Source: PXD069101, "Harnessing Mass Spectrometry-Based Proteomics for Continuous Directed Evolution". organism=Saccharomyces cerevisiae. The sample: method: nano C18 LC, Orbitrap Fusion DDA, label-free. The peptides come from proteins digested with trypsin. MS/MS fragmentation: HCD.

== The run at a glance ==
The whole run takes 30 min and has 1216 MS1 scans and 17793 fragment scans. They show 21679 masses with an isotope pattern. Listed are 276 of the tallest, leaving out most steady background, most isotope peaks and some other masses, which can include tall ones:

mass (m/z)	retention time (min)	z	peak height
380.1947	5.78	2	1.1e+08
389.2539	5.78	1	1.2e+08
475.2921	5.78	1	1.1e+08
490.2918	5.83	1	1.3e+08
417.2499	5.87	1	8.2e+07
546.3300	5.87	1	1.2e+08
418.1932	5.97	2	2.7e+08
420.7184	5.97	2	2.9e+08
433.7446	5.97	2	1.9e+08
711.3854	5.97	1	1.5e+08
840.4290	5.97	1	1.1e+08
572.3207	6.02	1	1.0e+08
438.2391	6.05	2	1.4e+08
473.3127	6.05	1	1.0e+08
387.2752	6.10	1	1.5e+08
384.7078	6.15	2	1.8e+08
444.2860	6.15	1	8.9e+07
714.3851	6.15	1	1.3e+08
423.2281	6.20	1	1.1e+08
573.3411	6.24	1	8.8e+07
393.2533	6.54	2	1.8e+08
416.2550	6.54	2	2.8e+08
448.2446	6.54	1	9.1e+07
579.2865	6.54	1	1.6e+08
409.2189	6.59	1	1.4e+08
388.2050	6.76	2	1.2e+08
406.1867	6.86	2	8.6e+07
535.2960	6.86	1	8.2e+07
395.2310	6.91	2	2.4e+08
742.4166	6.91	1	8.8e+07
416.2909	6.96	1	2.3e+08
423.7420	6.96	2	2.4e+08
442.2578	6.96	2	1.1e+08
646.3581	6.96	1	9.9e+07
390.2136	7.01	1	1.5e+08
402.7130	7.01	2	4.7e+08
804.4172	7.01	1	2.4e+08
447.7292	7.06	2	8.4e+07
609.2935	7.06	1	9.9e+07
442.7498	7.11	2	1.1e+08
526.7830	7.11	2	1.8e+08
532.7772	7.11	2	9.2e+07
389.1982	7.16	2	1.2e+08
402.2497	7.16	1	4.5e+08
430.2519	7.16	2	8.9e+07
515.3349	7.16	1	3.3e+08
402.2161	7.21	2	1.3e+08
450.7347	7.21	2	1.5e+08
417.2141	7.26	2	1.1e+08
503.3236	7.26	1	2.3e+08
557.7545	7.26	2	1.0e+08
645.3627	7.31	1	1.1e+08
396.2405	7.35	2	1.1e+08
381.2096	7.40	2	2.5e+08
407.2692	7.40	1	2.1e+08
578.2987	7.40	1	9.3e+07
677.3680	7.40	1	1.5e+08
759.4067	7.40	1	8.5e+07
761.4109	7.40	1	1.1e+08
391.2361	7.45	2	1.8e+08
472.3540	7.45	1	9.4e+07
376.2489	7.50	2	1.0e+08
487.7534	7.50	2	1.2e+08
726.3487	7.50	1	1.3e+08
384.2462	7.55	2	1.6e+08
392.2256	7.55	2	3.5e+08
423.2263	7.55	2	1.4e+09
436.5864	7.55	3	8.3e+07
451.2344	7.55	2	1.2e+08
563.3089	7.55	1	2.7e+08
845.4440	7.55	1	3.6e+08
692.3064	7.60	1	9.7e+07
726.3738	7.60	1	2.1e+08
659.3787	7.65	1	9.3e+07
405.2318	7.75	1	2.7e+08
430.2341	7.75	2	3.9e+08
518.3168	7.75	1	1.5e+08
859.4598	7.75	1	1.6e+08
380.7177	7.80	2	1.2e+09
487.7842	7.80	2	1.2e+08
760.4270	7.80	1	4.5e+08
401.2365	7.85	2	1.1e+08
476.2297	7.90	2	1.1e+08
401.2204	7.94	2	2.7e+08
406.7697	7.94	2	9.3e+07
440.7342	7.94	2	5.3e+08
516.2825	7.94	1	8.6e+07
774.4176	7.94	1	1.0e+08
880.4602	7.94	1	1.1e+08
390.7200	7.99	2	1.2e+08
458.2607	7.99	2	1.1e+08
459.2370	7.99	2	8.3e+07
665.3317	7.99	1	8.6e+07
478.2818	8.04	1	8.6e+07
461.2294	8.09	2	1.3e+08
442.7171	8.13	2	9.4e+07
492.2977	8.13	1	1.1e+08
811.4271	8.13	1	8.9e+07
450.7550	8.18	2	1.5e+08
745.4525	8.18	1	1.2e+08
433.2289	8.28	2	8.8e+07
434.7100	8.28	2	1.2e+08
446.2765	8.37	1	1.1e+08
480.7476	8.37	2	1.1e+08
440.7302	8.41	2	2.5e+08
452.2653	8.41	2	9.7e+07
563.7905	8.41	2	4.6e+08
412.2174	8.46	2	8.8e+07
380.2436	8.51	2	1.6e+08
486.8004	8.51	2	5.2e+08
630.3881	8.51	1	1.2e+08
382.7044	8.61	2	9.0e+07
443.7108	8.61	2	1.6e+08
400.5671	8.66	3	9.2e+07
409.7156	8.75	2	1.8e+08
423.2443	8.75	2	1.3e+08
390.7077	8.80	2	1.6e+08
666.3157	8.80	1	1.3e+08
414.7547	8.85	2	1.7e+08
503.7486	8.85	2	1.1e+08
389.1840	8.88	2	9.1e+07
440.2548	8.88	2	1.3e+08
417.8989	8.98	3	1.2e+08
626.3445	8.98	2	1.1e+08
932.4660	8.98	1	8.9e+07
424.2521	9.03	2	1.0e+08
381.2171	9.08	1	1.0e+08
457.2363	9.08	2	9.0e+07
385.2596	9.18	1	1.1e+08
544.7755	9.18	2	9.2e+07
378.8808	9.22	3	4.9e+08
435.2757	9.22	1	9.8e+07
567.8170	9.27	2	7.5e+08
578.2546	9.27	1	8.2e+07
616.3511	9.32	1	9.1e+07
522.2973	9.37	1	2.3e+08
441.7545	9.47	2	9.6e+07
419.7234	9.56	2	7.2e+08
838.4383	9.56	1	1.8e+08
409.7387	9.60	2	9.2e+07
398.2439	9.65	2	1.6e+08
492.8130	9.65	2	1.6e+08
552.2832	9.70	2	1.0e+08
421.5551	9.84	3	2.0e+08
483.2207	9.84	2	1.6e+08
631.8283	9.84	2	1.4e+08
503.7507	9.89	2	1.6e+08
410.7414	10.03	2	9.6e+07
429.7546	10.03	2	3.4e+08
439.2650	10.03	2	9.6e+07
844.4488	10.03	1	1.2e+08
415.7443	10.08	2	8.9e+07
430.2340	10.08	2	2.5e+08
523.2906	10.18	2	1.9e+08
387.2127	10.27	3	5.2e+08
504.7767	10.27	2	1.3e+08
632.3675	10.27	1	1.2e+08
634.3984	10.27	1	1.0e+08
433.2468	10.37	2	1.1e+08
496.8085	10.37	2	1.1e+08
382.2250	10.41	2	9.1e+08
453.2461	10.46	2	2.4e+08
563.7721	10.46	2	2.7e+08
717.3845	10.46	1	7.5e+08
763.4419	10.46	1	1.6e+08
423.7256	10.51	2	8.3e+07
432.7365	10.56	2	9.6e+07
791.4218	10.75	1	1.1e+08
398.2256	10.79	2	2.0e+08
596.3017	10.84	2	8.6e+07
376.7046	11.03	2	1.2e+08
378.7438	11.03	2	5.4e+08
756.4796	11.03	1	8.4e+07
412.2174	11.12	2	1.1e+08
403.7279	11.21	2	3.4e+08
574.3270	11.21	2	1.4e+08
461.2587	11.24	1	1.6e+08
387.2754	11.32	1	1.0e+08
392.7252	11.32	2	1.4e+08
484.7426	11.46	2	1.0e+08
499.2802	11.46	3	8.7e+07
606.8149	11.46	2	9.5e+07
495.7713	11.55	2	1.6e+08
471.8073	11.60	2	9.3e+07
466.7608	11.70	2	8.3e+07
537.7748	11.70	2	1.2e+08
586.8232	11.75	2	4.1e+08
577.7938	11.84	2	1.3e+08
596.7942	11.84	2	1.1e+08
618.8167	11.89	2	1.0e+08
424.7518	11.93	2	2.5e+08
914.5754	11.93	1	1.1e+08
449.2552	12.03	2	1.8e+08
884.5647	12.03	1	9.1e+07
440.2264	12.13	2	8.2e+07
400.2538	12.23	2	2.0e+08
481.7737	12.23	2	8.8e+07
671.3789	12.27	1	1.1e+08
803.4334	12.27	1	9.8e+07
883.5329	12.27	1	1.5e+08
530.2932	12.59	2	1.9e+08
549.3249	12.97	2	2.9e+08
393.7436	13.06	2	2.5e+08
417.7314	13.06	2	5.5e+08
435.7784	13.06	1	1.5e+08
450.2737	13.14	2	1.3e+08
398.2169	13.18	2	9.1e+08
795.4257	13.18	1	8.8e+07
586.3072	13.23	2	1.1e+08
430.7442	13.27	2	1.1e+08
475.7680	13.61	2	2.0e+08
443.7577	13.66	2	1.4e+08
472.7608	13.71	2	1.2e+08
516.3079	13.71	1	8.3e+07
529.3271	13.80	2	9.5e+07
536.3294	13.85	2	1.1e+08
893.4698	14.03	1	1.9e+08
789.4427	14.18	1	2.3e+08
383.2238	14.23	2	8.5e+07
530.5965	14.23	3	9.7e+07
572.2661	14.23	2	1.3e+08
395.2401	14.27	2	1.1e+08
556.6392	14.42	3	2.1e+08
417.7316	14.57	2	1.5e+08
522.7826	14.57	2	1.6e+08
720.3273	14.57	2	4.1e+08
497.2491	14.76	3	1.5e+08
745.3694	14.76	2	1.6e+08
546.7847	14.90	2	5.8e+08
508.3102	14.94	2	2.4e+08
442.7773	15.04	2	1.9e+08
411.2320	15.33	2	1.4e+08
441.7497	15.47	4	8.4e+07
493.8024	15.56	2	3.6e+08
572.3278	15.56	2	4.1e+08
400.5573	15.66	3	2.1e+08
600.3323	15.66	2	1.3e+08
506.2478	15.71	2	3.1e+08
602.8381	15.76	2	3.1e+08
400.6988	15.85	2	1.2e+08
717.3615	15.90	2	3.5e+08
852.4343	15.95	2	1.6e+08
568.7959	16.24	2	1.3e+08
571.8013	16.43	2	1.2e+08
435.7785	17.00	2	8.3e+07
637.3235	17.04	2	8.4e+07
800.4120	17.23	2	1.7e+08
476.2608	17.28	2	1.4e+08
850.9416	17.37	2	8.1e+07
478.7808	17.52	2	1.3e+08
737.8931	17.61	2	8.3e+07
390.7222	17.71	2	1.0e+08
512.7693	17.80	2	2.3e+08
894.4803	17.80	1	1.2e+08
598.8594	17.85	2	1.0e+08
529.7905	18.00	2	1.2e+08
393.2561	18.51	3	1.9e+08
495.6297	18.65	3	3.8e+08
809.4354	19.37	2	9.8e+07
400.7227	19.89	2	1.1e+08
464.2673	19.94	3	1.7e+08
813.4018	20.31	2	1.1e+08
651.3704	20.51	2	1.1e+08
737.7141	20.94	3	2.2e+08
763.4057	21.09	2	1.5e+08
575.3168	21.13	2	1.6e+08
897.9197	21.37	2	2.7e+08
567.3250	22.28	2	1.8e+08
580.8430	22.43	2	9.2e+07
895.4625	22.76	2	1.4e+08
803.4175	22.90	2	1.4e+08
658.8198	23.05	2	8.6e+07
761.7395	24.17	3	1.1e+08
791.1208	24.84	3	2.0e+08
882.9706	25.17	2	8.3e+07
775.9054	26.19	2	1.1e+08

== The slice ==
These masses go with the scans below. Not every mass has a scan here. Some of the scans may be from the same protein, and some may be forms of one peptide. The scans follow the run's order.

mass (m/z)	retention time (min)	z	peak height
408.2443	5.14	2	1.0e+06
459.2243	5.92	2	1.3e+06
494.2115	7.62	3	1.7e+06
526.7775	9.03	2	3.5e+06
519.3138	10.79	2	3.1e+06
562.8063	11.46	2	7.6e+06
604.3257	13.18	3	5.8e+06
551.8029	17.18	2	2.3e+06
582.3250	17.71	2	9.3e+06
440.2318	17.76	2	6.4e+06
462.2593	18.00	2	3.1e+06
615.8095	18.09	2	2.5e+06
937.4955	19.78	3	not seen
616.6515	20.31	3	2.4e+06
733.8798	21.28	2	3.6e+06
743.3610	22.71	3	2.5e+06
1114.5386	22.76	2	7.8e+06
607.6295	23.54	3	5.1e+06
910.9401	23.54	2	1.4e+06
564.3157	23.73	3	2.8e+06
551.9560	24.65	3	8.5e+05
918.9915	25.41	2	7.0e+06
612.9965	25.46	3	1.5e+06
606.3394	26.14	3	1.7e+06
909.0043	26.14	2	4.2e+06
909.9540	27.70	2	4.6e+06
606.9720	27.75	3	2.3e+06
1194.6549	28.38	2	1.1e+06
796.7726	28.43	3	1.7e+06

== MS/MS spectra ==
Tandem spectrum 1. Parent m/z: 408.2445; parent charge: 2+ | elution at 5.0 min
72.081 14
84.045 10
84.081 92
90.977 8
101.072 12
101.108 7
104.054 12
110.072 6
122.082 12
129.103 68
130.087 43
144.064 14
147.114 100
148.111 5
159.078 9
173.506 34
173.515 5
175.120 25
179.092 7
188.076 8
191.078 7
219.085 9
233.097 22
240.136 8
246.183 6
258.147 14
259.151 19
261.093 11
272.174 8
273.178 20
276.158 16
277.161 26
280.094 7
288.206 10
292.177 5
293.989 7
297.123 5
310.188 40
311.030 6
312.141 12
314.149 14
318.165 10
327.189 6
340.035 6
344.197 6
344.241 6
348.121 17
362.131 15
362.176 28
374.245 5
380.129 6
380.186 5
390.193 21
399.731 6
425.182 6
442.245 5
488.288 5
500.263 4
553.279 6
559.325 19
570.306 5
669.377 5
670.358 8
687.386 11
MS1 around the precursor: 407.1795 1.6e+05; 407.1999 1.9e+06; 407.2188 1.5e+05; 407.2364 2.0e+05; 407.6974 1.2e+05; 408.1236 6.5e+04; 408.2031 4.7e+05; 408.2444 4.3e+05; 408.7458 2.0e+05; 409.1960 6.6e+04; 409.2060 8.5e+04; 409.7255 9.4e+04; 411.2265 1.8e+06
What each peak is: y1 +K = 147.114; y2 +V = 246.183; y3 +Q = 374.245; y4 +N = 488.288; y5 +A = 559.325; y6 +Q = 687.386; y6 2+ = 344.197; b4 = 442.245; b5 +Q = 570.306; b6 +V = 669.377; y1-H2O = 129.103; y1-NH3 = 130.087; y6-NH3 = 670.358; b2-NH3 = 240.136; b3-H2O = 310.188; b5-NH3 = 553.279; a1 = 101.108; p-NH3 2+ = 399.731; internal-QAN = 314.149; imm V = 72.081; imm Q-NH3 = 84.045; imm K-NH3 = 84.081; imm Q = 101.072
Proposed peptide: KQANQVK (99%)
From: Small ribosomal subunit protein eS1B (RPS1B, P23248) (or a close relative)

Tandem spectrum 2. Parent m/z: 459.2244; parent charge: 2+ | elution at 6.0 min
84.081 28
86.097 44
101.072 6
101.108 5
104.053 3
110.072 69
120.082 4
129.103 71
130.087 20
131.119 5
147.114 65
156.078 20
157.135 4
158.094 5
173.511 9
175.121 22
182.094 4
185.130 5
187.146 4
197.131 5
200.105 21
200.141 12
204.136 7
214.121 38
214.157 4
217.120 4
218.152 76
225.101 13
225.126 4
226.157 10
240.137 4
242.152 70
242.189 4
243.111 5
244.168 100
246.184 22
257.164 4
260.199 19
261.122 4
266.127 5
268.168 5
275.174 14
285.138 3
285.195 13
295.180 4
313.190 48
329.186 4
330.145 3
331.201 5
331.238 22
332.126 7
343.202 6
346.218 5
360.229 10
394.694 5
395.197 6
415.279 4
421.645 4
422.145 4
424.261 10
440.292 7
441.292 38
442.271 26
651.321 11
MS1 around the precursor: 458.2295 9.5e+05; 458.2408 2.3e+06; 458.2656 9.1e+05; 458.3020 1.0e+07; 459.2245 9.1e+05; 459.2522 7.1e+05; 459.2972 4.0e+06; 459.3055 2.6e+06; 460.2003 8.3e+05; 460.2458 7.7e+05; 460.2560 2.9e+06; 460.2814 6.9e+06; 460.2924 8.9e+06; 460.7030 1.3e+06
What each peak is: no assignments
Proposed peptide: unidentified

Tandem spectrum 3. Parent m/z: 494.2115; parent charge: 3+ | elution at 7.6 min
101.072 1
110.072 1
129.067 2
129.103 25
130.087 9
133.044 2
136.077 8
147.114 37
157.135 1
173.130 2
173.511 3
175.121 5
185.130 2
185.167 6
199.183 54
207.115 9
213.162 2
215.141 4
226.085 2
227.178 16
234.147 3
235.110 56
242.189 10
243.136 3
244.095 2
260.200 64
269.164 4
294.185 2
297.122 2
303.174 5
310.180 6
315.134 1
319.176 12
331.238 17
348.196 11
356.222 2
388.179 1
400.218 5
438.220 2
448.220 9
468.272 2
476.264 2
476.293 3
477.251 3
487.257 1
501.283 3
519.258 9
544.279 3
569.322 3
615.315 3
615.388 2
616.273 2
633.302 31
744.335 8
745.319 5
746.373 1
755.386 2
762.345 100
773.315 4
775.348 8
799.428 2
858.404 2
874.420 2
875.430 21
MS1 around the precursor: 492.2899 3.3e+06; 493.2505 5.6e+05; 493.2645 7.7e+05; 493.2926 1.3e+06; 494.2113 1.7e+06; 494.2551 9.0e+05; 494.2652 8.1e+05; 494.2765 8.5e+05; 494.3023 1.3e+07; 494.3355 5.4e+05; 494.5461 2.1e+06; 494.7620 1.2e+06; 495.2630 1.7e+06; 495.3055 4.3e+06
What each peak is: y1 +R = 175.121; y4 +GHV = 468.272; y5 +T = 569.322; y7 +GE = 755.386; a1 = 101.072; imm H = 110.072; imm C(cam) = 133.044; imm Y = 136.077
Proposed peptide: QC[Carbamidomethyl]YNC[Carbamidomethyl]GETGHVR (90%)
From: Zinc finger protein GIS2 (GIS2, P53849)

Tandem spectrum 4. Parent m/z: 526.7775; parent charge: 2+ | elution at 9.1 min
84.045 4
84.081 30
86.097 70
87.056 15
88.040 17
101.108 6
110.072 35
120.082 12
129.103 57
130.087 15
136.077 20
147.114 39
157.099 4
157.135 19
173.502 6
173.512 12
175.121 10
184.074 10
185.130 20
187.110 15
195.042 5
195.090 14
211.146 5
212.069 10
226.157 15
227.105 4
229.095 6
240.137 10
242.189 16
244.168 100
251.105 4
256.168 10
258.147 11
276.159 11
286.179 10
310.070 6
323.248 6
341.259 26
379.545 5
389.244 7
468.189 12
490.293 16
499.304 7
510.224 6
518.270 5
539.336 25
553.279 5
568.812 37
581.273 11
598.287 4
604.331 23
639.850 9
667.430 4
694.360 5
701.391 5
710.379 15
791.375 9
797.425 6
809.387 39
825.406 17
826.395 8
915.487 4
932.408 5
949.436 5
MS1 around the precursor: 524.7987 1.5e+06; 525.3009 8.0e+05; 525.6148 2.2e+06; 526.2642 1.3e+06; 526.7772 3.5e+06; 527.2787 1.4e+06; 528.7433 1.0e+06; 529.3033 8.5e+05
What each peak is: y1 +K = 147.114; y2 +P = 244.168; y9 = 915.487; b2 +HG = 195.090; b5 +TGD = 468.189; b6 +I = 581.273; b7 +I = 694.360; b8 +D = 809.387; y1-H2O = 129.103; y1-NH3 = 130.087; y2-H2O = 226.157; b8-H2O = 791.375; a6 = 553.279; imm K-NH3 = 84.081; imm L/I = 86.097; imm D = 88.040; imm K = 101.108; imm H = 110.072
Proposed peptide: HGTGDIIDPK (99%)
From: Mitochondrial protein import protein MAS5 (YDJ1, P25491)

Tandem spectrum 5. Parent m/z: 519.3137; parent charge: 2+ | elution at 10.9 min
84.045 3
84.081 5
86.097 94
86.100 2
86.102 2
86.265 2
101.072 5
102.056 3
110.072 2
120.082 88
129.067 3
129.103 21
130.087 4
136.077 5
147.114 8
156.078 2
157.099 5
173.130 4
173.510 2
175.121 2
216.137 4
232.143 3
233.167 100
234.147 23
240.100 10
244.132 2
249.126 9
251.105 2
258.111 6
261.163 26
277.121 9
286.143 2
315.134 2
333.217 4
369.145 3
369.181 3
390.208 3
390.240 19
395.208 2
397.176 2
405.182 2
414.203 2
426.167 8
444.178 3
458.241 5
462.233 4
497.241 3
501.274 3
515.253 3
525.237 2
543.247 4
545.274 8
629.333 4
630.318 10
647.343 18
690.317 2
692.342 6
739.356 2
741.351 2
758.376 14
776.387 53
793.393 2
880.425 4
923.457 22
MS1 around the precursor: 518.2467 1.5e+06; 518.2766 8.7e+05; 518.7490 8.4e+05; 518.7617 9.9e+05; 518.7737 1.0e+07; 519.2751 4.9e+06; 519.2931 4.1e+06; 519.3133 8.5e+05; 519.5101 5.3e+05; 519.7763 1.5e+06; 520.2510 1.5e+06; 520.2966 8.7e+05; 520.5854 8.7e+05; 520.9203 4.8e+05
What each peak is: y1 +K = 147.114; y1-H2O = 129.103; y1-NH3 = 130.087; a2 = 173.130; imm Q-NH3 = 84.045; imm K-NH3 = 84.081; imm L/I = 86.097; imm Q = 101.072; imm H = 110.072
Proposed peptide: SLQLAHQLK (60%); alternatively anything else (40%)
From: Siroheme biosynthesis protein MET8 (MET8, P15807), if the peptide is right

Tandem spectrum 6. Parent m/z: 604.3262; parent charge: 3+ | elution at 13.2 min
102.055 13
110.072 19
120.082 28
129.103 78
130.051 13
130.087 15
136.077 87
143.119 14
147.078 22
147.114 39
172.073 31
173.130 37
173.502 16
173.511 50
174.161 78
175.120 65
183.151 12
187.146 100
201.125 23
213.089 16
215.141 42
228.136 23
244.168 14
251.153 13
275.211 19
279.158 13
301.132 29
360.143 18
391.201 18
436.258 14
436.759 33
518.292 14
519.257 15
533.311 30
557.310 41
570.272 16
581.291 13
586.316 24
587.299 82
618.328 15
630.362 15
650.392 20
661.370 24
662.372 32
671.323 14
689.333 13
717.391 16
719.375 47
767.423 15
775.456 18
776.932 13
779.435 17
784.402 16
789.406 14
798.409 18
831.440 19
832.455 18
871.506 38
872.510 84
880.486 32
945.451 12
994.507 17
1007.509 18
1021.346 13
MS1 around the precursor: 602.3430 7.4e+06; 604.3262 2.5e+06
What each peak is: y1 +K = 147.114; y2 +K = 275.211; y5 +EFV = 650.392; y6 +E = 779.435; y7 +T = 880.486; y13 2+ = 798.409; b2 +TI = 215.141; b6 = 689.333; y1-H2O = 129.103; y1-NH3 = 130.087; y13-H2O 2+ = 789.406; b6-H2O = 671.323; b7-H2O = 784.402; a2 = 187.146; internal-TEE = 360.143; imm E = 102.055; imm H = 110.072; imm F = 120.082; imm Y = 136.077
Proposed peptide: TIYHSSLQTEEFVKK as its M+1 isotope (99%)
From: Uncharacterized trans-sulfuration enzyme YHR112C (YHR112C, P38716)

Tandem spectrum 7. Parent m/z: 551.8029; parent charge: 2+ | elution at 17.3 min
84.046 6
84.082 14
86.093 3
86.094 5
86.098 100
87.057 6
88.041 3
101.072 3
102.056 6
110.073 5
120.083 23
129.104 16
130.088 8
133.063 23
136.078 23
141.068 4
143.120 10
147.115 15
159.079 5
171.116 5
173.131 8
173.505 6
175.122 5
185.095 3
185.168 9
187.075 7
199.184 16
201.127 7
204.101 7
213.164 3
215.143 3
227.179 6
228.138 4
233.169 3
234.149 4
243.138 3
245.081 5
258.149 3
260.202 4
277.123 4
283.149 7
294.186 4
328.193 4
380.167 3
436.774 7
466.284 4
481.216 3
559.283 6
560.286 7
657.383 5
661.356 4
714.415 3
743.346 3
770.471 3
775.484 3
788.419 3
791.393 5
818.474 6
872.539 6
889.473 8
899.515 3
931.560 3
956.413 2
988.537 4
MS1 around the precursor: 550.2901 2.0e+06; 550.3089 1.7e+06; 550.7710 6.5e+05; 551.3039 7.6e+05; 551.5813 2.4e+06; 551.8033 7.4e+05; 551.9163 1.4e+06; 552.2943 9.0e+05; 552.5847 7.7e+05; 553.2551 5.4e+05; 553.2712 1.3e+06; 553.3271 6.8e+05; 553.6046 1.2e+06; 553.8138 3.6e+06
What each peak is: y1 +N = 133.063; y2 +A = 204.101; b5 = 657.383; b6 +I = 770.471; b7 +E = 899.515; y2-NH3 = 187.075; imm E-H2O = 84.046; imm K-NH3 = 84.082; imm L/I = 86.098; imm N = 87.057; imm Q = 101.072; imm E = 102.056
Proposed peptide: KWQTLIEAN (80%); alternatively anything else (20%)
From: Small ribosomal subunit protein eS1B (RPS1B, P23248) (or a close relative), if the peptide is right

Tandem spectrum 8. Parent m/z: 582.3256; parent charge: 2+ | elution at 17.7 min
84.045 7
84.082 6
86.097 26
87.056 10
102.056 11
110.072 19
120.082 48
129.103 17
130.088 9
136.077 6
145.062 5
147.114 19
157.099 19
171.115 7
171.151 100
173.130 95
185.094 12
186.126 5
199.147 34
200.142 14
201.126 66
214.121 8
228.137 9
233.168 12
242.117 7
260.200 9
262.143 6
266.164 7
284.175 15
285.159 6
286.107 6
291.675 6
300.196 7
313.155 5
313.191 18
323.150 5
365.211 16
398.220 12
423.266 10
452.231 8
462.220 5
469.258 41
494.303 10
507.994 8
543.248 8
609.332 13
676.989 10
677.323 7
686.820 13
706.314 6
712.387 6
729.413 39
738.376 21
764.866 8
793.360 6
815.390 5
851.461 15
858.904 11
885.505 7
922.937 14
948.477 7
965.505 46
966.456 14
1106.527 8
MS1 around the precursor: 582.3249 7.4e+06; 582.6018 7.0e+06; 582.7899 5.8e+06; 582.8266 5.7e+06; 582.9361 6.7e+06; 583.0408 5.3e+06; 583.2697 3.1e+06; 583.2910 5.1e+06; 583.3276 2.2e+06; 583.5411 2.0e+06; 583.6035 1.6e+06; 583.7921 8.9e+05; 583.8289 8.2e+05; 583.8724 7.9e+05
What each peak is: y1 +K = 147.114; y2 +I = 260.200; y3 +Y = 423.266; y4 +A = 494.303; y5 +D = 609.332; y6 +E = 738.376; y7 +L = 851.461; y8 +N = 965.505; b2 +VV = 199.147; b3 +N = 313.191; y1-H2O = 129.103; y1-NH3 = 130.088; y8-NH3 = 948.477; a2 = 171.151; imm E-H2O = 84.045; imm K-NH3 = 84.082; imm L/I = 86.097; imm N = 87.056; imm E = 102.056; imm Y = 136.077
Proposed peptide: VVNLEDAYIK (99%)
From: Sulfite reductase [NADPH] subunit beta (MET5, P47169)

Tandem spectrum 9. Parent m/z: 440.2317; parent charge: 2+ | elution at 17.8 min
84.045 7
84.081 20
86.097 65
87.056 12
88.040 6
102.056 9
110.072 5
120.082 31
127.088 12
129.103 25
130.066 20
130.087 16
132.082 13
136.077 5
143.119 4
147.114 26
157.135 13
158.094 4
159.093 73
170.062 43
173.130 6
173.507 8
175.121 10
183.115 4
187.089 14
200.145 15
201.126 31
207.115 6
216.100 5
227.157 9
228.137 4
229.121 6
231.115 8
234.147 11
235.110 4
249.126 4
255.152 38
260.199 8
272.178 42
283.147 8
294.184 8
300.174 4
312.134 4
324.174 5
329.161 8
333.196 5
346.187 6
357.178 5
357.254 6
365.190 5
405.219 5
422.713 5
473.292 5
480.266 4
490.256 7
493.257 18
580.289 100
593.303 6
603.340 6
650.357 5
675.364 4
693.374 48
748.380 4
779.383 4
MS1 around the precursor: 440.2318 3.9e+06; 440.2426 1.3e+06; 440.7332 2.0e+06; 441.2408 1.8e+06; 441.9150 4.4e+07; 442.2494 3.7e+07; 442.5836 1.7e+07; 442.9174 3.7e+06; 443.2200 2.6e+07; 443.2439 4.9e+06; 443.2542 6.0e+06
What each peak is: y1 +R = 175.121; y3 +NG = 346.187; y4 +F = 493.257; y5 +S = 580.289; y6 +L = 693.374; b2 +WL = 300.174; y1-NH3 = 158.094; y3-NH3 = 329.161; y6-H2O = 675.364; a2 = 272.178; internal-LS-CO = 173.130; internal-LS-H2O = 183.115; internal-LS = 201.126; internal-SF-CO = 207.115; internal-SF = 235.110; imm L/I = 86.097; imm N = 87.056; imm F = 120.082; imm W = 159.093
Proposed peptide: WLSFNGR (99%)
From: Sulfite reductase [NADPH] subunit beta (MET5, P47169)

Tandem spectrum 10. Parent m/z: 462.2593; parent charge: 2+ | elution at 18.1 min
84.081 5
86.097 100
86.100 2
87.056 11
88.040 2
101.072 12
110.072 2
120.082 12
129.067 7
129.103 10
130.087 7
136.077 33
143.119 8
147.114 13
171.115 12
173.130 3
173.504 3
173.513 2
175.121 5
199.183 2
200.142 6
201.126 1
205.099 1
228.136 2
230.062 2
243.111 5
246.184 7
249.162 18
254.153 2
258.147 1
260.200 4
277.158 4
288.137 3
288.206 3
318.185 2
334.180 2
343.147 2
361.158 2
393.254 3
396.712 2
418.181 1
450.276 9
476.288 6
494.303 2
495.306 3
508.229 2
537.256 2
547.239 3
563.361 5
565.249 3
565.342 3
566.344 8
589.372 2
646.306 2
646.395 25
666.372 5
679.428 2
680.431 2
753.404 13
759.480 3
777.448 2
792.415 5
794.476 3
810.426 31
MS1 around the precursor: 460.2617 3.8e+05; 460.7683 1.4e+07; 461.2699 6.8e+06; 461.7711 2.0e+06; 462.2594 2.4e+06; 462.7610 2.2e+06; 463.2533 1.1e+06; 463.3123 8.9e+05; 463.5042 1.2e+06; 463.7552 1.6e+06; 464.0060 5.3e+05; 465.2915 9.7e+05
What each peak is: y1 +K = 147.114; y2 +V = 246.184; y3 +F = 393.254; y4 +G = 450.276; y5 +L = 563.361; y6 +C = 666.372; y7 +S = 753.404; y8 +G = 810.426; b2 +LG = 171.115; b3 +S = 258.147; b4 +C = 361.158; y1-H2O = 129.103; y1-NH3 = 130.087; y8-H2O = 792.415; y8-H2O 2+ = 396.712; b4-H2O = 343.147; a2 = 143.119; internal-GF = 205.099; internal-LGF = 318.185; imm K-NH3 = 84.081; imm L/I = 86.097; imm F = 120.082
Proposed peptide: LGSCLGFVK (99%)
From: Sulfite reductase [NADPH] subunit beta (MET5, P47169)

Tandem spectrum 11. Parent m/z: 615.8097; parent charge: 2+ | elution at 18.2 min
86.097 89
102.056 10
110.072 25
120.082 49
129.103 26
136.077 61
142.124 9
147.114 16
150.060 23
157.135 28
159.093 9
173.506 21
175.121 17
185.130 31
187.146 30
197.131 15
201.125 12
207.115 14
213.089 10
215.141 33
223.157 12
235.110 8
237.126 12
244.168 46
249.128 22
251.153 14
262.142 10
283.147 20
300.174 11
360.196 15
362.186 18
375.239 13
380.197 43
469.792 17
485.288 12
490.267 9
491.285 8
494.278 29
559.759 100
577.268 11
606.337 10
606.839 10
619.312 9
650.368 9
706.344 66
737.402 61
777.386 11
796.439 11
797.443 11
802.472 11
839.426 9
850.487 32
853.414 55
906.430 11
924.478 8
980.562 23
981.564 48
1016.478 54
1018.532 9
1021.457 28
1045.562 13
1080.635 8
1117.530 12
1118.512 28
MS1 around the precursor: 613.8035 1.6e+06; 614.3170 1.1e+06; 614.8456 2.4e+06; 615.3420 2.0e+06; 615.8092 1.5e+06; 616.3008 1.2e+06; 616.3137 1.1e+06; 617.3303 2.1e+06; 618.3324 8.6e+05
What each peak is: y1 +R = 175.121; y3 +LS = 375.239; y4 +D = 490.267; y5 +E = 619.312; y6 +S = 706.344; y7 +F = 853.414; y8 +Y = 1016.478; y9 +T = 1117.530; b2 +LT = 215.141; b2-H2O = 197.131; b3-H2O = 360.196; a2 = 187.146; imm L/I = 86.097; imm E = 102.056; imm F = 120.082; imm Y = 136.077
Proposed peptide: LTYFSEDLSR (99%)
From: Serine/threonine-protein kinase RCK2 (RCK2, P38623)
Probable co-eluting peptide: IPDESLWEDK [z=2] - y1 = 147.114; y2 = 262.142; y4 = 577.268; y6 = 777.386; y7 = 906.430; y8 = 1021.457; y9 = 1118.512

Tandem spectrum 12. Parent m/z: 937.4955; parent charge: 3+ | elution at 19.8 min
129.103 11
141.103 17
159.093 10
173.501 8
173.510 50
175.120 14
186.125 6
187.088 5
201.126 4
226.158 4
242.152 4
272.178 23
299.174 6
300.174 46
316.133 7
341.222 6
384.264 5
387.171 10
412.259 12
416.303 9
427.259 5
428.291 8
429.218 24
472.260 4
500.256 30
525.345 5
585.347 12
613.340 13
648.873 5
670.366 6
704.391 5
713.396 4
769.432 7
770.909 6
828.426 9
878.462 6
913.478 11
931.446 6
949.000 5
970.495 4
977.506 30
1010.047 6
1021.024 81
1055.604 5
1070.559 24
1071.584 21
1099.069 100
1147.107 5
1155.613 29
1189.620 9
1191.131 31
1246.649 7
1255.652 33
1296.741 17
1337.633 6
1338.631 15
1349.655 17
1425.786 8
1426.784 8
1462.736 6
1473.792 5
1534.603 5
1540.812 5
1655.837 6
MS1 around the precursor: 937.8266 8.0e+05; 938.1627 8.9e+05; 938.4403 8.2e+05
What each peak is: y1 +R = 175.120; y3 +IK = 416.303; y9 = 1071.584; y11 +PK = 1296.741; y11 2+ = 648.873; y12 +E = 1425.786; y12 2+ = 713.396; y13 +D = 1540.812; y13 2+ = 770.909; y14 +D = 1655.837; y14 2+ = 828.426; y17 2+ +AAV = 949.000; y18 2+ +G = 977.506; y19 2+ +S = 1021.024; y20 2+ +V = 1070.559; y21 2+ +G = 1099.069; y22 2+ +L = 1155.613; y23 2+ +A = 1191.131; y24 2+ +E = 1255.652; b2 +LW = 300.174; b3 +E = 429.218; b4 +A = 500.256; b5 +L = 613.340; b6 +G = 670.366; b7 +V = 769.432; y12-H2O 2+ = 704.391; y22-NH3 2+ = 1147.107; y24-H2O 2+ = 1246.649; a2 = 272.178; a4 = 472.260; a5 = 585.347; internal-VT = 201.126; internal-PK = 226.158; internal-ALG = 242.152; internal-GAAV = 299.174; internal-WE = 316.133; internal-ALGV = 341.222; internal-WEA = 387.171; imm W = 159.093; y12 M+1 = 1426.784
Proposed peptide: LWEALGVSGAAVDDEPKPVTNEDIKR as its M+1 isotope (99%)
From: Sulfite reductase [NADPH] subunit beta (MET5, P47169)

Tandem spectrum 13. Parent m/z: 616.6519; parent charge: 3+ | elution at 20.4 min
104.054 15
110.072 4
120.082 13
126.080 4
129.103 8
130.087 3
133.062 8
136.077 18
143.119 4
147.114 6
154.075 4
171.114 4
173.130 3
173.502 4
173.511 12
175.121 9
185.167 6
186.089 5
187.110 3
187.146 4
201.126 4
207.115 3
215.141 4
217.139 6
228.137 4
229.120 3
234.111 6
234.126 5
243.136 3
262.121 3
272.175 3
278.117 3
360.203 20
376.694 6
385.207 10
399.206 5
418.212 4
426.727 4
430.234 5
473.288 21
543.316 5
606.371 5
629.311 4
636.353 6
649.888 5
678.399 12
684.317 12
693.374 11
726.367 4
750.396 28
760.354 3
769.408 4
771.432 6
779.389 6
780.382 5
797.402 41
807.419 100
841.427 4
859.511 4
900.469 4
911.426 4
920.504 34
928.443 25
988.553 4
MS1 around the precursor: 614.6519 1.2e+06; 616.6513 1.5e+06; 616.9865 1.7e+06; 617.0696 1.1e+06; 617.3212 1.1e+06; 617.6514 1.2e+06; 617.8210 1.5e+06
What each peak is: y1 +R = 175.121; y3 +GQ = 360.203; y4 +L = 473.288; y5 +Y = 636.353; y6 +G = 693.374; y7 +G = 750.396; y8 +G = 807.419; y9 +L = 920.504; b6 = 684.317; b7 +L = 797.402; b7 2+ = 399.206; b8 +M = 928.443; b7-H2O = 779.389; b7-NH3 = 780.382; a7 = 769.408; internal-LG-CO = 143.119; internal-LG = 171.114; internal-GQ = 186.089; internal-NL = 228.137; internal-YN = 278.117; internal-PHTYNL = 726.367; imm M = 104.054; imm H = 110.072; imm Y = 136.077
Proposed peptide: APHTYNLMLGGGYLGQR (99%)
From: Sulfite reductase [NADPH] subunit beta (MET5, P47169)

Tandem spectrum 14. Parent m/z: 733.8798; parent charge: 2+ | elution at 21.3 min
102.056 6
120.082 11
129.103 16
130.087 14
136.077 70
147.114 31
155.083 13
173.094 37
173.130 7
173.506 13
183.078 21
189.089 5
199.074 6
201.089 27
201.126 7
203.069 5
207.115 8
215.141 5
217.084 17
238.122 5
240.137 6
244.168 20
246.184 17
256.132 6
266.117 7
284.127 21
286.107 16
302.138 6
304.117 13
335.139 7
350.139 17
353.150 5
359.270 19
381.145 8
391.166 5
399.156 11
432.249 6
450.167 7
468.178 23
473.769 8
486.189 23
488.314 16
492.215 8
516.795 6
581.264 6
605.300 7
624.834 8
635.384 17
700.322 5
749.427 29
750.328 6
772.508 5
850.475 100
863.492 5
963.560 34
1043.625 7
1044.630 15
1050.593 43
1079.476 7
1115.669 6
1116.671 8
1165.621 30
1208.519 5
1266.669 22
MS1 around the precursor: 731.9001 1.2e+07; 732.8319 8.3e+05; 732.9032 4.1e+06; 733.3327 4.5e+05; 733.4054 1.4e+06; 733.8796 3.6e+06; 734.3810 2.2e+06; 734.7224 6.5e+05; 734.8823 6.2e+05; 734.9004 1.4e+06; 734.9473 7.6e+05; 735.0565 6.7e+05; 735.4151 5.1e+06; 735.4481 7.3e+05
What each peak is: y1 +K = 147.114; y2 +V = 246.184; y3 +L = 359.270; y4 +E = 488.314; y5 +F = 635.384; y6 +N = 749.427; y7 +T = 850.475; y8 +L = 963.560; y9 +S = 1050.593; y10 +D = 1165.621; y11 +T = 1266.669; b2 +EA = 201.089; b3 +T = 302.138; y1-H2O = 129.103; y1-NH3 = 130.087; y8-NH3 2+ = 473.769; y9-H2O 2+ = 516.795; y11-H2O 2+ = 624.834; b2-H2O = 183.078; b3-H2O = 284.127; b4-H2O = 399.156; b5-H2O = 486.189; b7-H2O = 700.322; a1 = 102.056; a2 = 173.094; internal-SL-CO = 173.130; internal-TD-CO = 189.089; internal-TD-H2O = 199.074; internal-SL = 201.126; internal-DS = 203.069; internal-LT = 215.141; internal-TD = 217.084; internal-TDS-H2O = 286.107; internal-TDS = 304.117; internal-NFE = 391.166; internal-TNFE = 492.215; imm F = 120.082
Proposed peptide: EATDSLTNFELVK (99%)
From: Sulfite reductase [NADPH] subunit beta (MET5, P47169)

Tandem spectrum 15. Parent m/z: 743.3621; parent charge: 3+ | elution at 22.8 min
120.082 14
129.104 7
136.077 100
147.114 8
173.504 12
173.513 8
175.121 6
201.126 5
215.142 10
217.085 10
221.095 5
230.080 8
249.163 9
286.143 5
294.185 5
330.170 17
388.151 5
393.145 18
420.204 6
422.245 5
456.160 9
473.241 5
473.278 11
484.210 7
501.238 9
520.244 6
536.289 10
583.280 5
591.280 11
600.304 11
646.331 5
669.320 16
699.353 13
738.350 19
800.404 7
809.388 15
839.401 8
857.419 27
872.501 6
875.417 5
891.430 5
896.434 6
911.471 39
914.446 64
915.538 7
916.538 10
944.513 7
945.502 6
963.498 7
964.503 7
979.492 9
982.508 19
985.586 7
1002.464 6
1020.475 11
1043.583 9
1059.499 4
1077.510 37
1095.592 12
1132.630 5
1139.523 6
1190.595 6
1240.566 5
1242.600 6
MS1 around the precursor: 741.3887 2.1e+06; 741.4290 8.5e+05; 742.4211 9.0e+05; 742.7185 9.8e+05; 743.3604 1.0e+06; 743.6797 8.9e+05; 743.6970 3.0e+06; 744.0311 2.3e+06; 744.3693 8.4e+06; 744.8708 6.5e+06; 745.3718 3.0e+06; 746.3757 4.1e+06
What each peak is: y1 +R = 175.121; y4 +ESE = 520.244; y5 +A = 591.280; y6 +F = 738.350; y7 +A = 809.388; y9 +GL = 979.492; y10 +C[Carbamidomethyl] = 1139.523; y11 +T = 1240.566; y12 2+ +P = 669.320; b2 +LS = 201.126; b9 = 891.430; y16-NH3 2+ = 875.417; imm F = 120.082
Proposed peptide: LSSSSC[Carbamidomethyl]VGLPTC[Carbamidomethyl]GLAFAESER (90%)
From: Sulfite reductase [NADPH] subunit beta (MET5, P47169)

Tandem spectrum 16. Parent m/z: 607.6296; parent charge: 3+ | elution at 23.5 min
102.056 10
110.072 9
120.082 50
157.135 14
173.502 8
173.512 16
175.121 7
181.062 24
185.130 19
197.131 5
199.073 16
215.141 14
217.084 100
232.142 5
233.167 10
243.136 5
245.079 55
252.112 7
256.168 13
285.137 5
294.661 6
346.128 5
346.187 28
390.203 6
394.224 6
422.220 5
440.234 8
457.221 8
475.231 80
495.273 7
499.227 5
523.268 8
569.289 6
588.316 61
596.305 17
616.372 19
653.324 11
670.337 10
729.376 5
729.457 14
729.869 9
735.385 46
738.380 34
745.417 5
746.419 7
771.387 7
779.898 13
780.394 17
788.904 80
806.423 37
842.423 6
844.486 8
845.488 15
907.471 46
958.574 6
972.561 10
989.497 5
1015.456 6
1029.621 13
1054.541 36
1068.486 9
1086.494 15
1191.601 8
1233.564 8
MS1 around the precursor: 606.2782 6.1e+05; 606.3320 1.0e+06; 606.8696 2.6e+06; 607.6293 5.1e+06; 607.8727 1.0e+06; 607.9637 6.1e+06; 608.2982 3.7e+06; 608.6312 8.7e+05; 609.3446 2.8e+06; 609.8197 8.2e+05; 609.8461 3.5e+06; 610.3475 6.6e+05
What each peak is: y1 +R = 175.121; y2 +G = 232.142; y3 +N = 346.187; y4 +E = 475.231; y5 +I = 588.316; y5 2+ = 294.661; y6 +F = 735.385; y7 +A = 806.423; y8 +T = 907.471; y9 +F = 1054.541; y10 +H = 1191.601; y10 2+ = 596.305; y11 2+ +N = 653.324; y13 2+ +GL = 738.380; y14 2+ +T = 788.904; y15 3+ +E = 569.289; b2 +DE = 245.079; b3 +T = 346.128; b9 = 1015.456; b10 +A = 1086.494; b11 +F = 1233.564; y4-H2O = 457.221; y13-H2O 2+ = 729.376; y13-NH3 2+ = 729.869; y14-H2O 2+ = 779.898; y14-NH3 2+ = 780.394; b9-H2O 2+ = 499.227; b10-H2O = 1068.486; a2 = 217.084; internal-IE-CO = 215.141; internal-IE = 243.136; internal-NH = 252.112; internal-HF = 285.137; internal-FIE = 390.203; internal-GLNH = 422.220; imm E = 102.056; imm H = 110.072; imm F = 120.082
Proposed peptide: DETGLNHFTAFIENGR (99%)
From: Sulfite reductase [NADPH] subunit beta (MET5, P47169)

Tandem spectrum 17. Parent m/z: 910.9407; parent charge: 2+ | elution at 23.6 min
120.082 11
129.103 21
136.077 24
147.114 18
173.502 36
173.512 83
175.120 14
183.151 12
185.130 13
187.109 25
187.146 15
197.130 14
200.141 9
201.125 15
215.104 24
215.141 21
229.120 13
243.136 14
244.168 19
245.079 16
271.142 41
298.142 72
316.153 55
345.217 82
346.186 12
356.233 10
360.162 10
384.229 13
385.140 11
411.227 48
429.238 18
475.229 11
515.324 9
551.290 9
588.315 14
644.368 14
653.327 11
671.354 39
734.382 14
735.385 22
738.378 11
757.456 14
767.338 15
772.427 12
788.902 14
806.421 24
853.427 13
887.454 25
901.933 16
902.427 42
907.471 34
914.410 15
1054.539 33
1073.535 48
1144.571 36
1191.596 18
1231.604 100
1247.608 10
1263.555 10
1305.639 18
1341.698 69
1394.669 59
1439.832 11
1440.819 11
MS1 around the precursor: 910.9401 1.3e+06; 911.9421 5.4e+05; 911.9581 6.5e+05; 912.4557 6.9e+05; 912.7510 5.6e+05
The same neutral mass as scan 16, in a different charge state and at about the same time. Shared peaks include that scan's y6, y7, y8, y9, y10, y11 2+, y13 2+ and y14 2+.
What each peak is: y1 +R = 175.120; y3 +NG = 346.186; y4 +E = 475.229; y5 +I = 588.315; y6 +F = 735.385; y7 +A = 806.421; y8 +T = 907.471; y9 +F = 1054.539; y10 +H = 1191.596; y11 +N = 1305.639; y11 2+ = 653.327; y13 2+ +GL = 738.378; y14 2+ +T = 788.902; y15 2+ +E = 853.427; b2 +DE = 245.079; b7 = 767.338; b8 +F = 914.410; b4-H2O = 385.140; p-H2O 2+ = 901.933; p-NH3 2+ = 902.427; imm F = 120.082
Proposed peptide: DETGLNHFTAFIENGR (99%)
From: Sulfite reductase [NADPH] subunit beta (MET5, P47169)

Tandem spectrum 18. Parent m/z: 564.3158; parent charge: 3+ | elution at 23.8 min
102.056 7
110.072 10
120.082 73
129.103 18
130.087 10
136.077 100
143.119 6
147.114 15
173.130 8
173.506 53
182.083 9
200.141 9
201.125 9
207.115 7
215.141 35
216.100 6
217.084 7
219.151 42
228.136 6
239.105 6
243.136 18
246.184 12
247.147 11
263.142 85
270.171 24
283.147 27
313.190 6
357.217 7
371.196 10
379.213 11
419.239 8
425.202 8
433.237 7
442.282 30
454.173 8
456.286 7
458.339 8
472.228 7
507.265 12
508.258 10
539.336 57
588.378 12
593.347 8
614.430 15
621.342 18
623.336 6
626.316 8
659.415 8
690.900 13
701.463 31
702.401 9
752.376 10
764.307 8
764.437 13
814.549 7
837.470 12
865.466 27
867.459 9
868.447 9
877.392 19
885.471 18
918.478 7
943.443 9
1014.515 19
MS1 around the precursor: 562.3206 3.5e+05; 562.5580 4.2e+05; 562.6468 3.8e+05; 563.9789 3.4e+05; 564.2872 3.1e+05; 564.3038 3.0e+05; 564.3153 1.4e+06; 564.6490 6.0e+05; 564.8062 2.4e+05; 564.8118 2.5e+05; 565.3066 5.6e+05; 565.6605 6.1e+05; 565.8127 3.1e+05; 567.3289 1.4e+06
What each peak is: y1 +K = 147.114; y2 +V = 246.184; y3 2+ +V = 173.130; y4 +L = 458.339; y6 +GV = 614.430; y7 +S = 701.463; y8 +L = 814.549; y14 2+ = 690.900; y15 2+ +F = 764.437; b7 = 764.307; b8 +L = 877.392; y1-H2O = 129.103; y1-NH3 = 130.087; a2 = 283.147; internal-LSGV = 357.217; imm H = 110.072; imm F = 120.082; imm Y = 136.077
Proposed peptide: YFGGHSDLLSGVLVVK (99%)
From: Uncharacterized trans-sulfuration enzyme YHR112C (YHR112C, P38716)

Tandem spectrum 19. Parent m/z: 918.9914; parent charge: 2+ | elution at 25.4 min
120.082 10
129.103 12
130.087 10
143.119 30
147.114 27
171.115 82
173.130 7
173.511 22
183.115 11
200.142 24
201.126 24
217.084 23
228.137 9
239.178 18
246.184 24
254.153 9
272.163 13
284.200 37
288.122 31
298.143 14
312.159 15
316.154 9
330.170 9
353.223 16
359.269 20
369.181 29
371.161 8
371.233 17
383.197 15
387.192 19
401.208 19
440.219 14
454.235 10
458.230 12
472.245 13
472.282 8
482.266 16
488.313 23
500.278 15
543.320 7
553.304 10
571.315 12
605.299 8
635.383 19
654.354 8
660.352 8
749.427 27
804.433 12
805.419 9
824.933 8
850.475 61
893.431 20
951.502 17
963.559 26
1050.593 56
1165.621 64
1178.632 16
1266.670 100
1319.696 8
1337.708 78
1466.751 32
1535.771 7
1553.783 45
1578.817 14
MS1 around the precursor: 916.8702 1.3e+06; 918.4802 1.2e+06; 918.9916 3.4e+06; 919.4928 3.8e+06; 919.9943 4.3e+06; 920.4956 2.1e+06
Compared with scan 14, this peptide measures about 370.22 Da heavier. Recurring here: that scan's y4, y5, y6, y7, y8, y9, y10 and y11. Moved by the same mass: scan 14's b2 to 571.315 (b6 here).
What each peak is: y1 +K = 147.114; y2 +V = 246.184; y3 +L = 359.269; y4 +E = 488.313; y5 +F = 635.383; y6 +N = 749.427; y7 +T = 850.475; y8 +L = 963.559; y9 +S = 1050.593; y10 +D = 1165.621; y11 +T = 1266.670; y12 +A = 1337.708; y13 +E = 1466.751; y14 +S = 1553.783; b2 +VA = 171.115; b3 +L = 284.200; b4 +S = 371.233; b5 +E = 500.278; b6 +A = 571.315; y1-H2O = 129.103; y1-NH3 = 130.087; y12-H2O = 1319.696; y12-H2O 2+ = 660.352; y14-H2O = 1535.771; y15-H2O 2+ = 824.933; b4-H2O = 353.223; b5-H2O = 482.266; b6-H2O = 553.304; b7-H2O = 654.354; a2 = 143.119; a5 = 472.282; a6 = 543.320; internal-LS-CO = 173.130; internal-LS-H2O = 183.115; internal-LS = 201.126; internal-SE = 217.084; internal-ALS-H2O = 254.153; internal-ALS = 272.163; internal-SEA = 288.122; internal-DSL-H2O = 298.143; internal-LSE-H2O = 312.159; internal-DSL = 316.154; internal-LSE = 330.170; internal-ALSE = 401.208; imm F = 120.082
Proposed peptide: VALSEATDSLTNFELVK (99%)
From: Sulfite reductase [NADPH] subunit beta (MET5, P47169)

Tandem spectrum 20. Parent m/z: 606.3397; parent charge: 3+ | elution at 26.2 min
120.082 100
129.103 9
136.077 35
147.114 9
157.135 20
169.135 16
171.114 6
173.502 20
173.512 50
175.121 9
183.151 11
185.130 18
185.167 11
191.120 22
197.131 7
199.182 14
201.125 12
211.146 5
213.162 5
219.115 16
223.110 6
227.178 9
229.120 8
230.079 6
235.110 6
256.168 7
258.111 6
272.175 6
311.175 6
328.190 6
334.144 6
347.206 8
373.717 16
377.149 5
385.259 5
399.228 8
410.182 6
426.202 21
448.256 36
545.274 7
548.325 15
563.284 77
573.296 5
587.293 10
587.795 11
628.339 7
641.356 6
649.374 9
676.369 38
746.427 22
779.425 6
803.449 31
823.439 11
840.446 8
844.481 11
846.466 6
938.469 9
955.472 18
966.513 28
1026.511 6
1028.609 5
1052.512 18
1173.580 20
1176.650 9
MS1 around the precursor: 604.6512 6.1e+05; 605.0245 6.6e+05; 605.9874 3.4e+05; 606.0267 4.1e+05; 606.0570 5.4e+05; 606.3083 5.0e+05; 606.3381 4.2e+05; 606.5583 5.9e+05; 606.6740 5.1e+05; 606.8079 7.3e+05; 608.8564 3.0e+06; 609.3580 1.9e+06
What each peak is: y1 +R = 175.121; y2 +P = 272.175; y3 +L = 385.259; y4 +Y = 548.325; y5 +T = 649.374; y6 +P = 746.427; y6 2+ = 373.717; y7 +G = 803.449; y8 +Y = 966.513; y10 +PI = 1176.650; b2 +AL = 185.130; b4 +VD = 399.228; b6 +IE = 641.356; a2 = 157.135; internal-LVD = 328.190; imm Y = 136.077
Proposed peptide: ALVDIEPIYGPTYLPR (99%)
From: Sulfite reductase [NADPH] subunit beta (MET5, P47169)

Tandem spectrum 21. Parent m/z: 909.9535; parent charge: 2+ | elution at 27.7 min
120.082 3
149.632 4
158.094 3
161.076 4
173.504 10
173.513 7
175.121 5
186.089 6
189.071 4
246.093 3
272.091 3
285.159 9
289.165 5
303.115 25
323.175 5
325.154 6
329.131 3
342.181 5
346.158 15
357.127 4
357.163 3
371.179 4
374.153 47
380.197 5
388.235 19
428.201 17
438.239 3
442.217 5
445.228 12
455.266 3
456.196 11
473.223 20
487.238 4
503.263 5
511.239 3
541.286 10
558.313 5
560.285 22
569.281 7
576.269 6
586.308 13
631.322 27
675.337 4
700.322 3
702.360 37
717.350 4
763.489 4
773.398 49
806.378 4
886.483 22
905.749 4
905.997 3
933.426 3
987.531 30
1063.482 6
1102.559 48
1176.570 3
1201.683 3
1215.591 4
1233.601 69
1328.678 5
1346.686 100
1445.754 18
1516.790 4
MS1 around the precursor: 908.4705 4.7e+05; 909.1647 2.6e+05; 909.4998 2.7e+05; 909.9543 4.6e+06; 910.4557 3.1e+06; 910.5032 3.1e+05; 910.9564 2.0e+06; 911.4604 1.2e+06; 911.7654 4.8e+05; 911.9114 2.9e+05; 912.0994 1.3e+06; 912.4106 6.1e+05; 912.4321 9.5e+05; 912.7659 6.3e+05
What each peak is: y1 +R = 175.121; y2 +N = 289.165; y3 +V = 388.235; y4 +D = 503.263; y5 +G = 560.285; y6 +A = 631.322; y7 +A = 702.360; y8 +A = 773.398; y9 +L = 886.483; y10 +T = 987.531; y11 +D = 1102.559; y12 +M = 1233.601; y13 +L = 1346.686; y14 +V = 1445.754; y15 +A = 1516.790; b2 +GM = 189.071; b3 +N = 303.115; b4 +A = 374.153; b5 +V = 473.223; b6 +L = 586.308; b7 +M = 717.350; b9 +DT = 933.426; y1-NH3 = 158.094; y12-H2O = 1215.591; y13-H2O = 1328.678; b4-NH3 = 357.127; b5-NH3 = 456.196; b6-NH3 = 569.281; b7-NH3 = 700.322; a2 = 161.076; a4 = 346.158; a5 = 445.228; a6 = 558.313; internal-NA = 186.089; internal-MN = 246.093; internal-NAV = 285.159
Proposed peptide: GMNAVLMDTLAAAGDVNR (99%)
From: Sulfite reductase [NADPH] subunit beta (MET5, P47169)

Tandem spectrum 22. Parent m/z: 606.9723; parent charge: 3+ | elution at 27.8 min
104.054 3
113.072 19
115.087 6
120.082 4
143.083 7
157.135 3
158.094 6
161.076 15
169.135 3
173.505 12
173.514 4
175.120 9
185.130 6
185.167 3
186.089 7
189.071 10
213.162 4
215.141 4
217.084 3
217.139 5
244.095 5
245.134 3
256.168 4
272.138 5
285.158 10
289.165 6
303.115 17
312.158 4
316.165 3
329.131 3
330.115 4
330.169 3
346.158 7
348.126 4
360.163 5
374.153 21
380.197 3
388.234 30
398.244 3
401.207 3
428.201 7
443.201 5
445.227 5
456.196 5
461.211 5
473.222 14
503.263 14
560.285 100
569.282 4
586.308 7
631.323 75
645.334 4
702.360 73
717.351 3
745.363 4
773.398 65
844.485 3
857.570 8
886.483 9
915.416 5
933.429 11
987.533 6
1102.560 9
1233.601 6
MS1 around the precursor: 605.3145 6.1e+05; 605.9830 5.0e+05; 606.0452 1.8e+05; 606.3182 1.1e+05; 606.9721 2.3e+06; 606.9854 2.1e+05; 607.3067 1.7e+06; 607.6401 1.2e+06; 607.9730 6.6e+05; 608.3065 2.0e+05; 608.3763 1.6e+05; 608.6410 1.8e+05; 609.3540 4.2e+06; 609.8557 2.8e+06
The same neutral mass as scan 21, at another charge and at about the same time. Shared peaks include that scan's y5, y6, y7, y8, y9, y10, y11 and y12.
What each peak is: y1 +R = 175.120; y2 +N = 289.165; y3 +V = 388.234; y4 +D = 503.263; y5 +G = 560.285; y6 +A = 631.323; y6 2+ = 316.165; y7 +A = 702.360; y8 +A = 773.398; y9 +L = 886.483; y10 +T = 987.533; y11 +D = 1102.560; y12 +M = 1233.601; b2 +GM = 189.071; b3 +N = 303.115; b4 +A = 374.153; b5 +V = 473.222; b6 +L = 586.308; b7 +M = 717.351; b9 +DT = 933.429; y1-NH3 = 158.094; y2-NH3 = 272.138; b5-NH3 = 456.196; b6-NH3 = 569.282; b9-H2O = 915.416; a2 = 161.076; a4 = 346.158; a5 = 445.227; internal-AA-CO = 115.087; internal-AA = 143.083; internal-LA-CO = 157.135; internal-LA = 185.130; internal-VL-CO = 185.167; internal-NA = 186.089; internal-VL = 213.162; internal-TL = 215.141; internal-DT = 217.084; internal-LM-CO = 217.139; internal-AGD = 244.095; internal-LM = 245.134; internal-LAA = 256.168; internal-NAV = 285.158; internal-DTL-H2O = 312.158; internal-MDT-H2O = 330.115; internal-DTL = 330.169; internal-MDT = 348.126; internal-LMD = 360.163; internal-NAVL = 398.244; internal-DTLA = 401.207; internal-LMDT = 461.211; imm M = 104.054
Proposed peptide: GMNAVLMDTLAAAGDVNR (99%)
From: Sulfite reductase [NADPH] subunit beta (MET5, P47169)

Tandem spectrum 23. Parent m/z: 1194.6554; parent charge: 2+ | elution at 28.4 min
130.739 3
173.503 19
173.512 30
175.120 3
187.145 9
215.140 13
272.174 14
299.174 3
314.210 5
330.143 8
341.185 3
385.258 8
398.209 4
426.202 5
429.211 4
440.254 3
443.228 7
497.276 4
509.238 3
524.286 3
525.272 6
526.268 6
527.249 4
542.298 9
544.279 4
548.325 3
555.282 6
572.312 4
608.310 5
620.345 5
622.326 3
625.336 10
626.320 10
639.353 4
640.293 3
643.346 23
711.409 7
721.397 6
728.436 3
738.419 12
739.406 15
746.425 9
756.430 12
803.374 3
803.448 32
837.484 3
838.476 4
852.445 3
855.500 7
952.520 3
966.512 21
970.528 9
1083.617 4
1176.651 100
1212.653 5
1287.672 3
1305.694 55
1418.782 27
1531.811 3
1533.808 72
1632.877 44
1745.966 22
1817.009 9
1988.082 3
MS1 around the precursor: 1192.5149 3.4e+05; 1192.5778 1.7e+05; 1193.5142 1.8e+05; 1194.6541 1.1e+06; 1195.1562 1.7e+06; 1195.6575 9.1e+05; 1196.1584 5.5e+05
Relative to scan 20, this peptide measures about 571.30 Da heavier. The peaks in common include scan 20's y1, y2, y3, y4, y6, y7, y8 and y10. Shifted by that mass: scan 20's b2 to 756.430 (b8 here), b4 to 970.528 (b10 here), b6 to 1212.653 (b12 here).
What each peak is: y1 +R = 175.120; y2 +P = 272.174; y3 +L = 385.258; y4 +Y = 548.325; y6 +PT = 746.425; y7 +G = 803.448; y8 +Y = 966.512; y10 +PI = 1176.651; y11 +E = 1305.694; y12 +I = 1418.782; y13 +D = 1533.808; y14 +V = 1632.877; y15 +L = 1745.966; y16 +A = 1817.009; y18 +GN = 1988.082; b2 +TL = 215.140; b3 +V = 314.210; b6 +SGN = 572.312; b7 +A = 643.346; b8 +L = 756.430; b9 +V = 855.500; b10 +D = 970.528; b11 +I = 1083.617; b12 +E = 1212.653; b5-H2O = 440.254; b6-NH3 = 555.282; b7-H2O = 625.336; b7-NH3 = 626.320; b8-H2O = 738.419; b8-NH3 = 739.406; b9-H2O = 837.484; b9-NH3 = 838.476; b10-H2O = 952.520; a2 = 187.145; a8 = 728.436; internal-NAL = 299.174; internal-SGNA = 330.143
Proposed peptide: TLVSGNALVDIEPIYGPTYLPR (99%)
From: Sulfite reductase [NADPH] subunit beta (MET5, P47169)

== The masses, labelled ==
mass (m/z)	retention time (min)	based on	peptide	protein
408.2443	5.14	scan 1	KQANQVK	RPS1B (or a close relative)
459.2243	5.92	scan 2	unassigned	-
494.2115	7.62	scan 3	QC[Carbamidomethyl]YNC[Carbamidomethyl]GETGHVR	GIS2
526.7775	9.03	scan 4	HGTGDIIDPK	YDJ1
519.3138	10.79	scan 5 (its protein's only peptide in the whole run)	SLQLAHQLK (uncertain)	MET8, if the peptide is right (rests on one peptide)
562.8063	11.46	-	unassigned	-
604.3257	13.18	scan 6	TIYHSSLQTEEFVKK as its M+1 isotope	YHR112C
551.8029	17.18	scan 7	KWQTLIEAN (uncertain)	RPS1B (or a close relative), if the peptide is right
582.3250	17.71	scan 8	VVNLEDAYIK	MET5
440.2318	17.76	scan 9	WLSFNGR	MET5
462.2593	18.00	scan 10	LGSCLGFVK	MET5
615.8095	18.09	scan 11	LTYFSEDLSR	RCK2
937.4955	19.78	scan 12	LWEALGVSGAAVDDEPKPVTNEDIKR as its M+1 isotope	MET5
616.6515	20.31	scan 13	APHTYNLMLGGGYLGQR	MET5
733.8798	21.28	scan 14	EATDSLTNFELVK	MET5
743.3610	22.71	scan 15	LSSSSC[Carbamidomethyl]VGLPTC[Carbamidomethyl]GLAFAESER	MET5
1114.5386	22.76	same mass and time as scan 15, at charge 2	LSSSSC[Carbamidomethyl]VGLPTC[Carbamidomethyl]GLAFAESER	MET5
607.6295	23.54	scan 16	DETGLNHFTAFIENGR	MET5
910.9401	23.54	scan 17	DETGLNHFTAFIENGR	MET5
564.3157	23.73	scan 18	YFGGHSDLLSGVLVVK	YHR112C
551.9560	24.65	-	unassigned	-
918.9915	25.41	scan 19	VALSEATDSLTNFELVK	MET5
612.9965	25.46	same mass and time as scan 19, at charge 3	VALSEATDSLTNFELVK	MET5
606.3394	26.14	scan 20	ALVDIEPIYGPTYLPR	MET5
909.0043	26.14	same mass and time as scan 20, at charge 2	ALVDIEPIYGPTYLPR	MET5
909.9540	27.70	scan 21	GMNAVLMDTLAAAGDVNR	MET5
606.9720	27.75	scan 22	GMNAVLMDTLAAAGDVNR	MET5
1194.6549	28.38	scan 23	TLVSGNALVDIEPIYGPTYLPR	MET5
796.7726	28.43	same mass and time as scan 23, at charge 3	TLVSGNALVDIEPIYGPTYLPR	MET5

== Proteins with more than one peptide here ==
- Scans 6 and 18: 2 peptides of Uncharacterized trans-sulfuration enzyme YHR112C (YHR112C, P38716). These scans cover residues 199-214 and 279-293 of its 378 residues.
- Scans 8, 9, 10, 12, 13, 14, 15, 16, 17, 19, 20, 21, 22 and 23: 12 peptides of Sulfite reductase [NADPH] subunit beta (MET5, P47169). These scans cover residues 180-196, 343-352, 423-429, 830-855, 967-984, 1052-1073, 1131-1139, 1212-1227, 1295-1315 and 1363-1379 of its 1442 residues.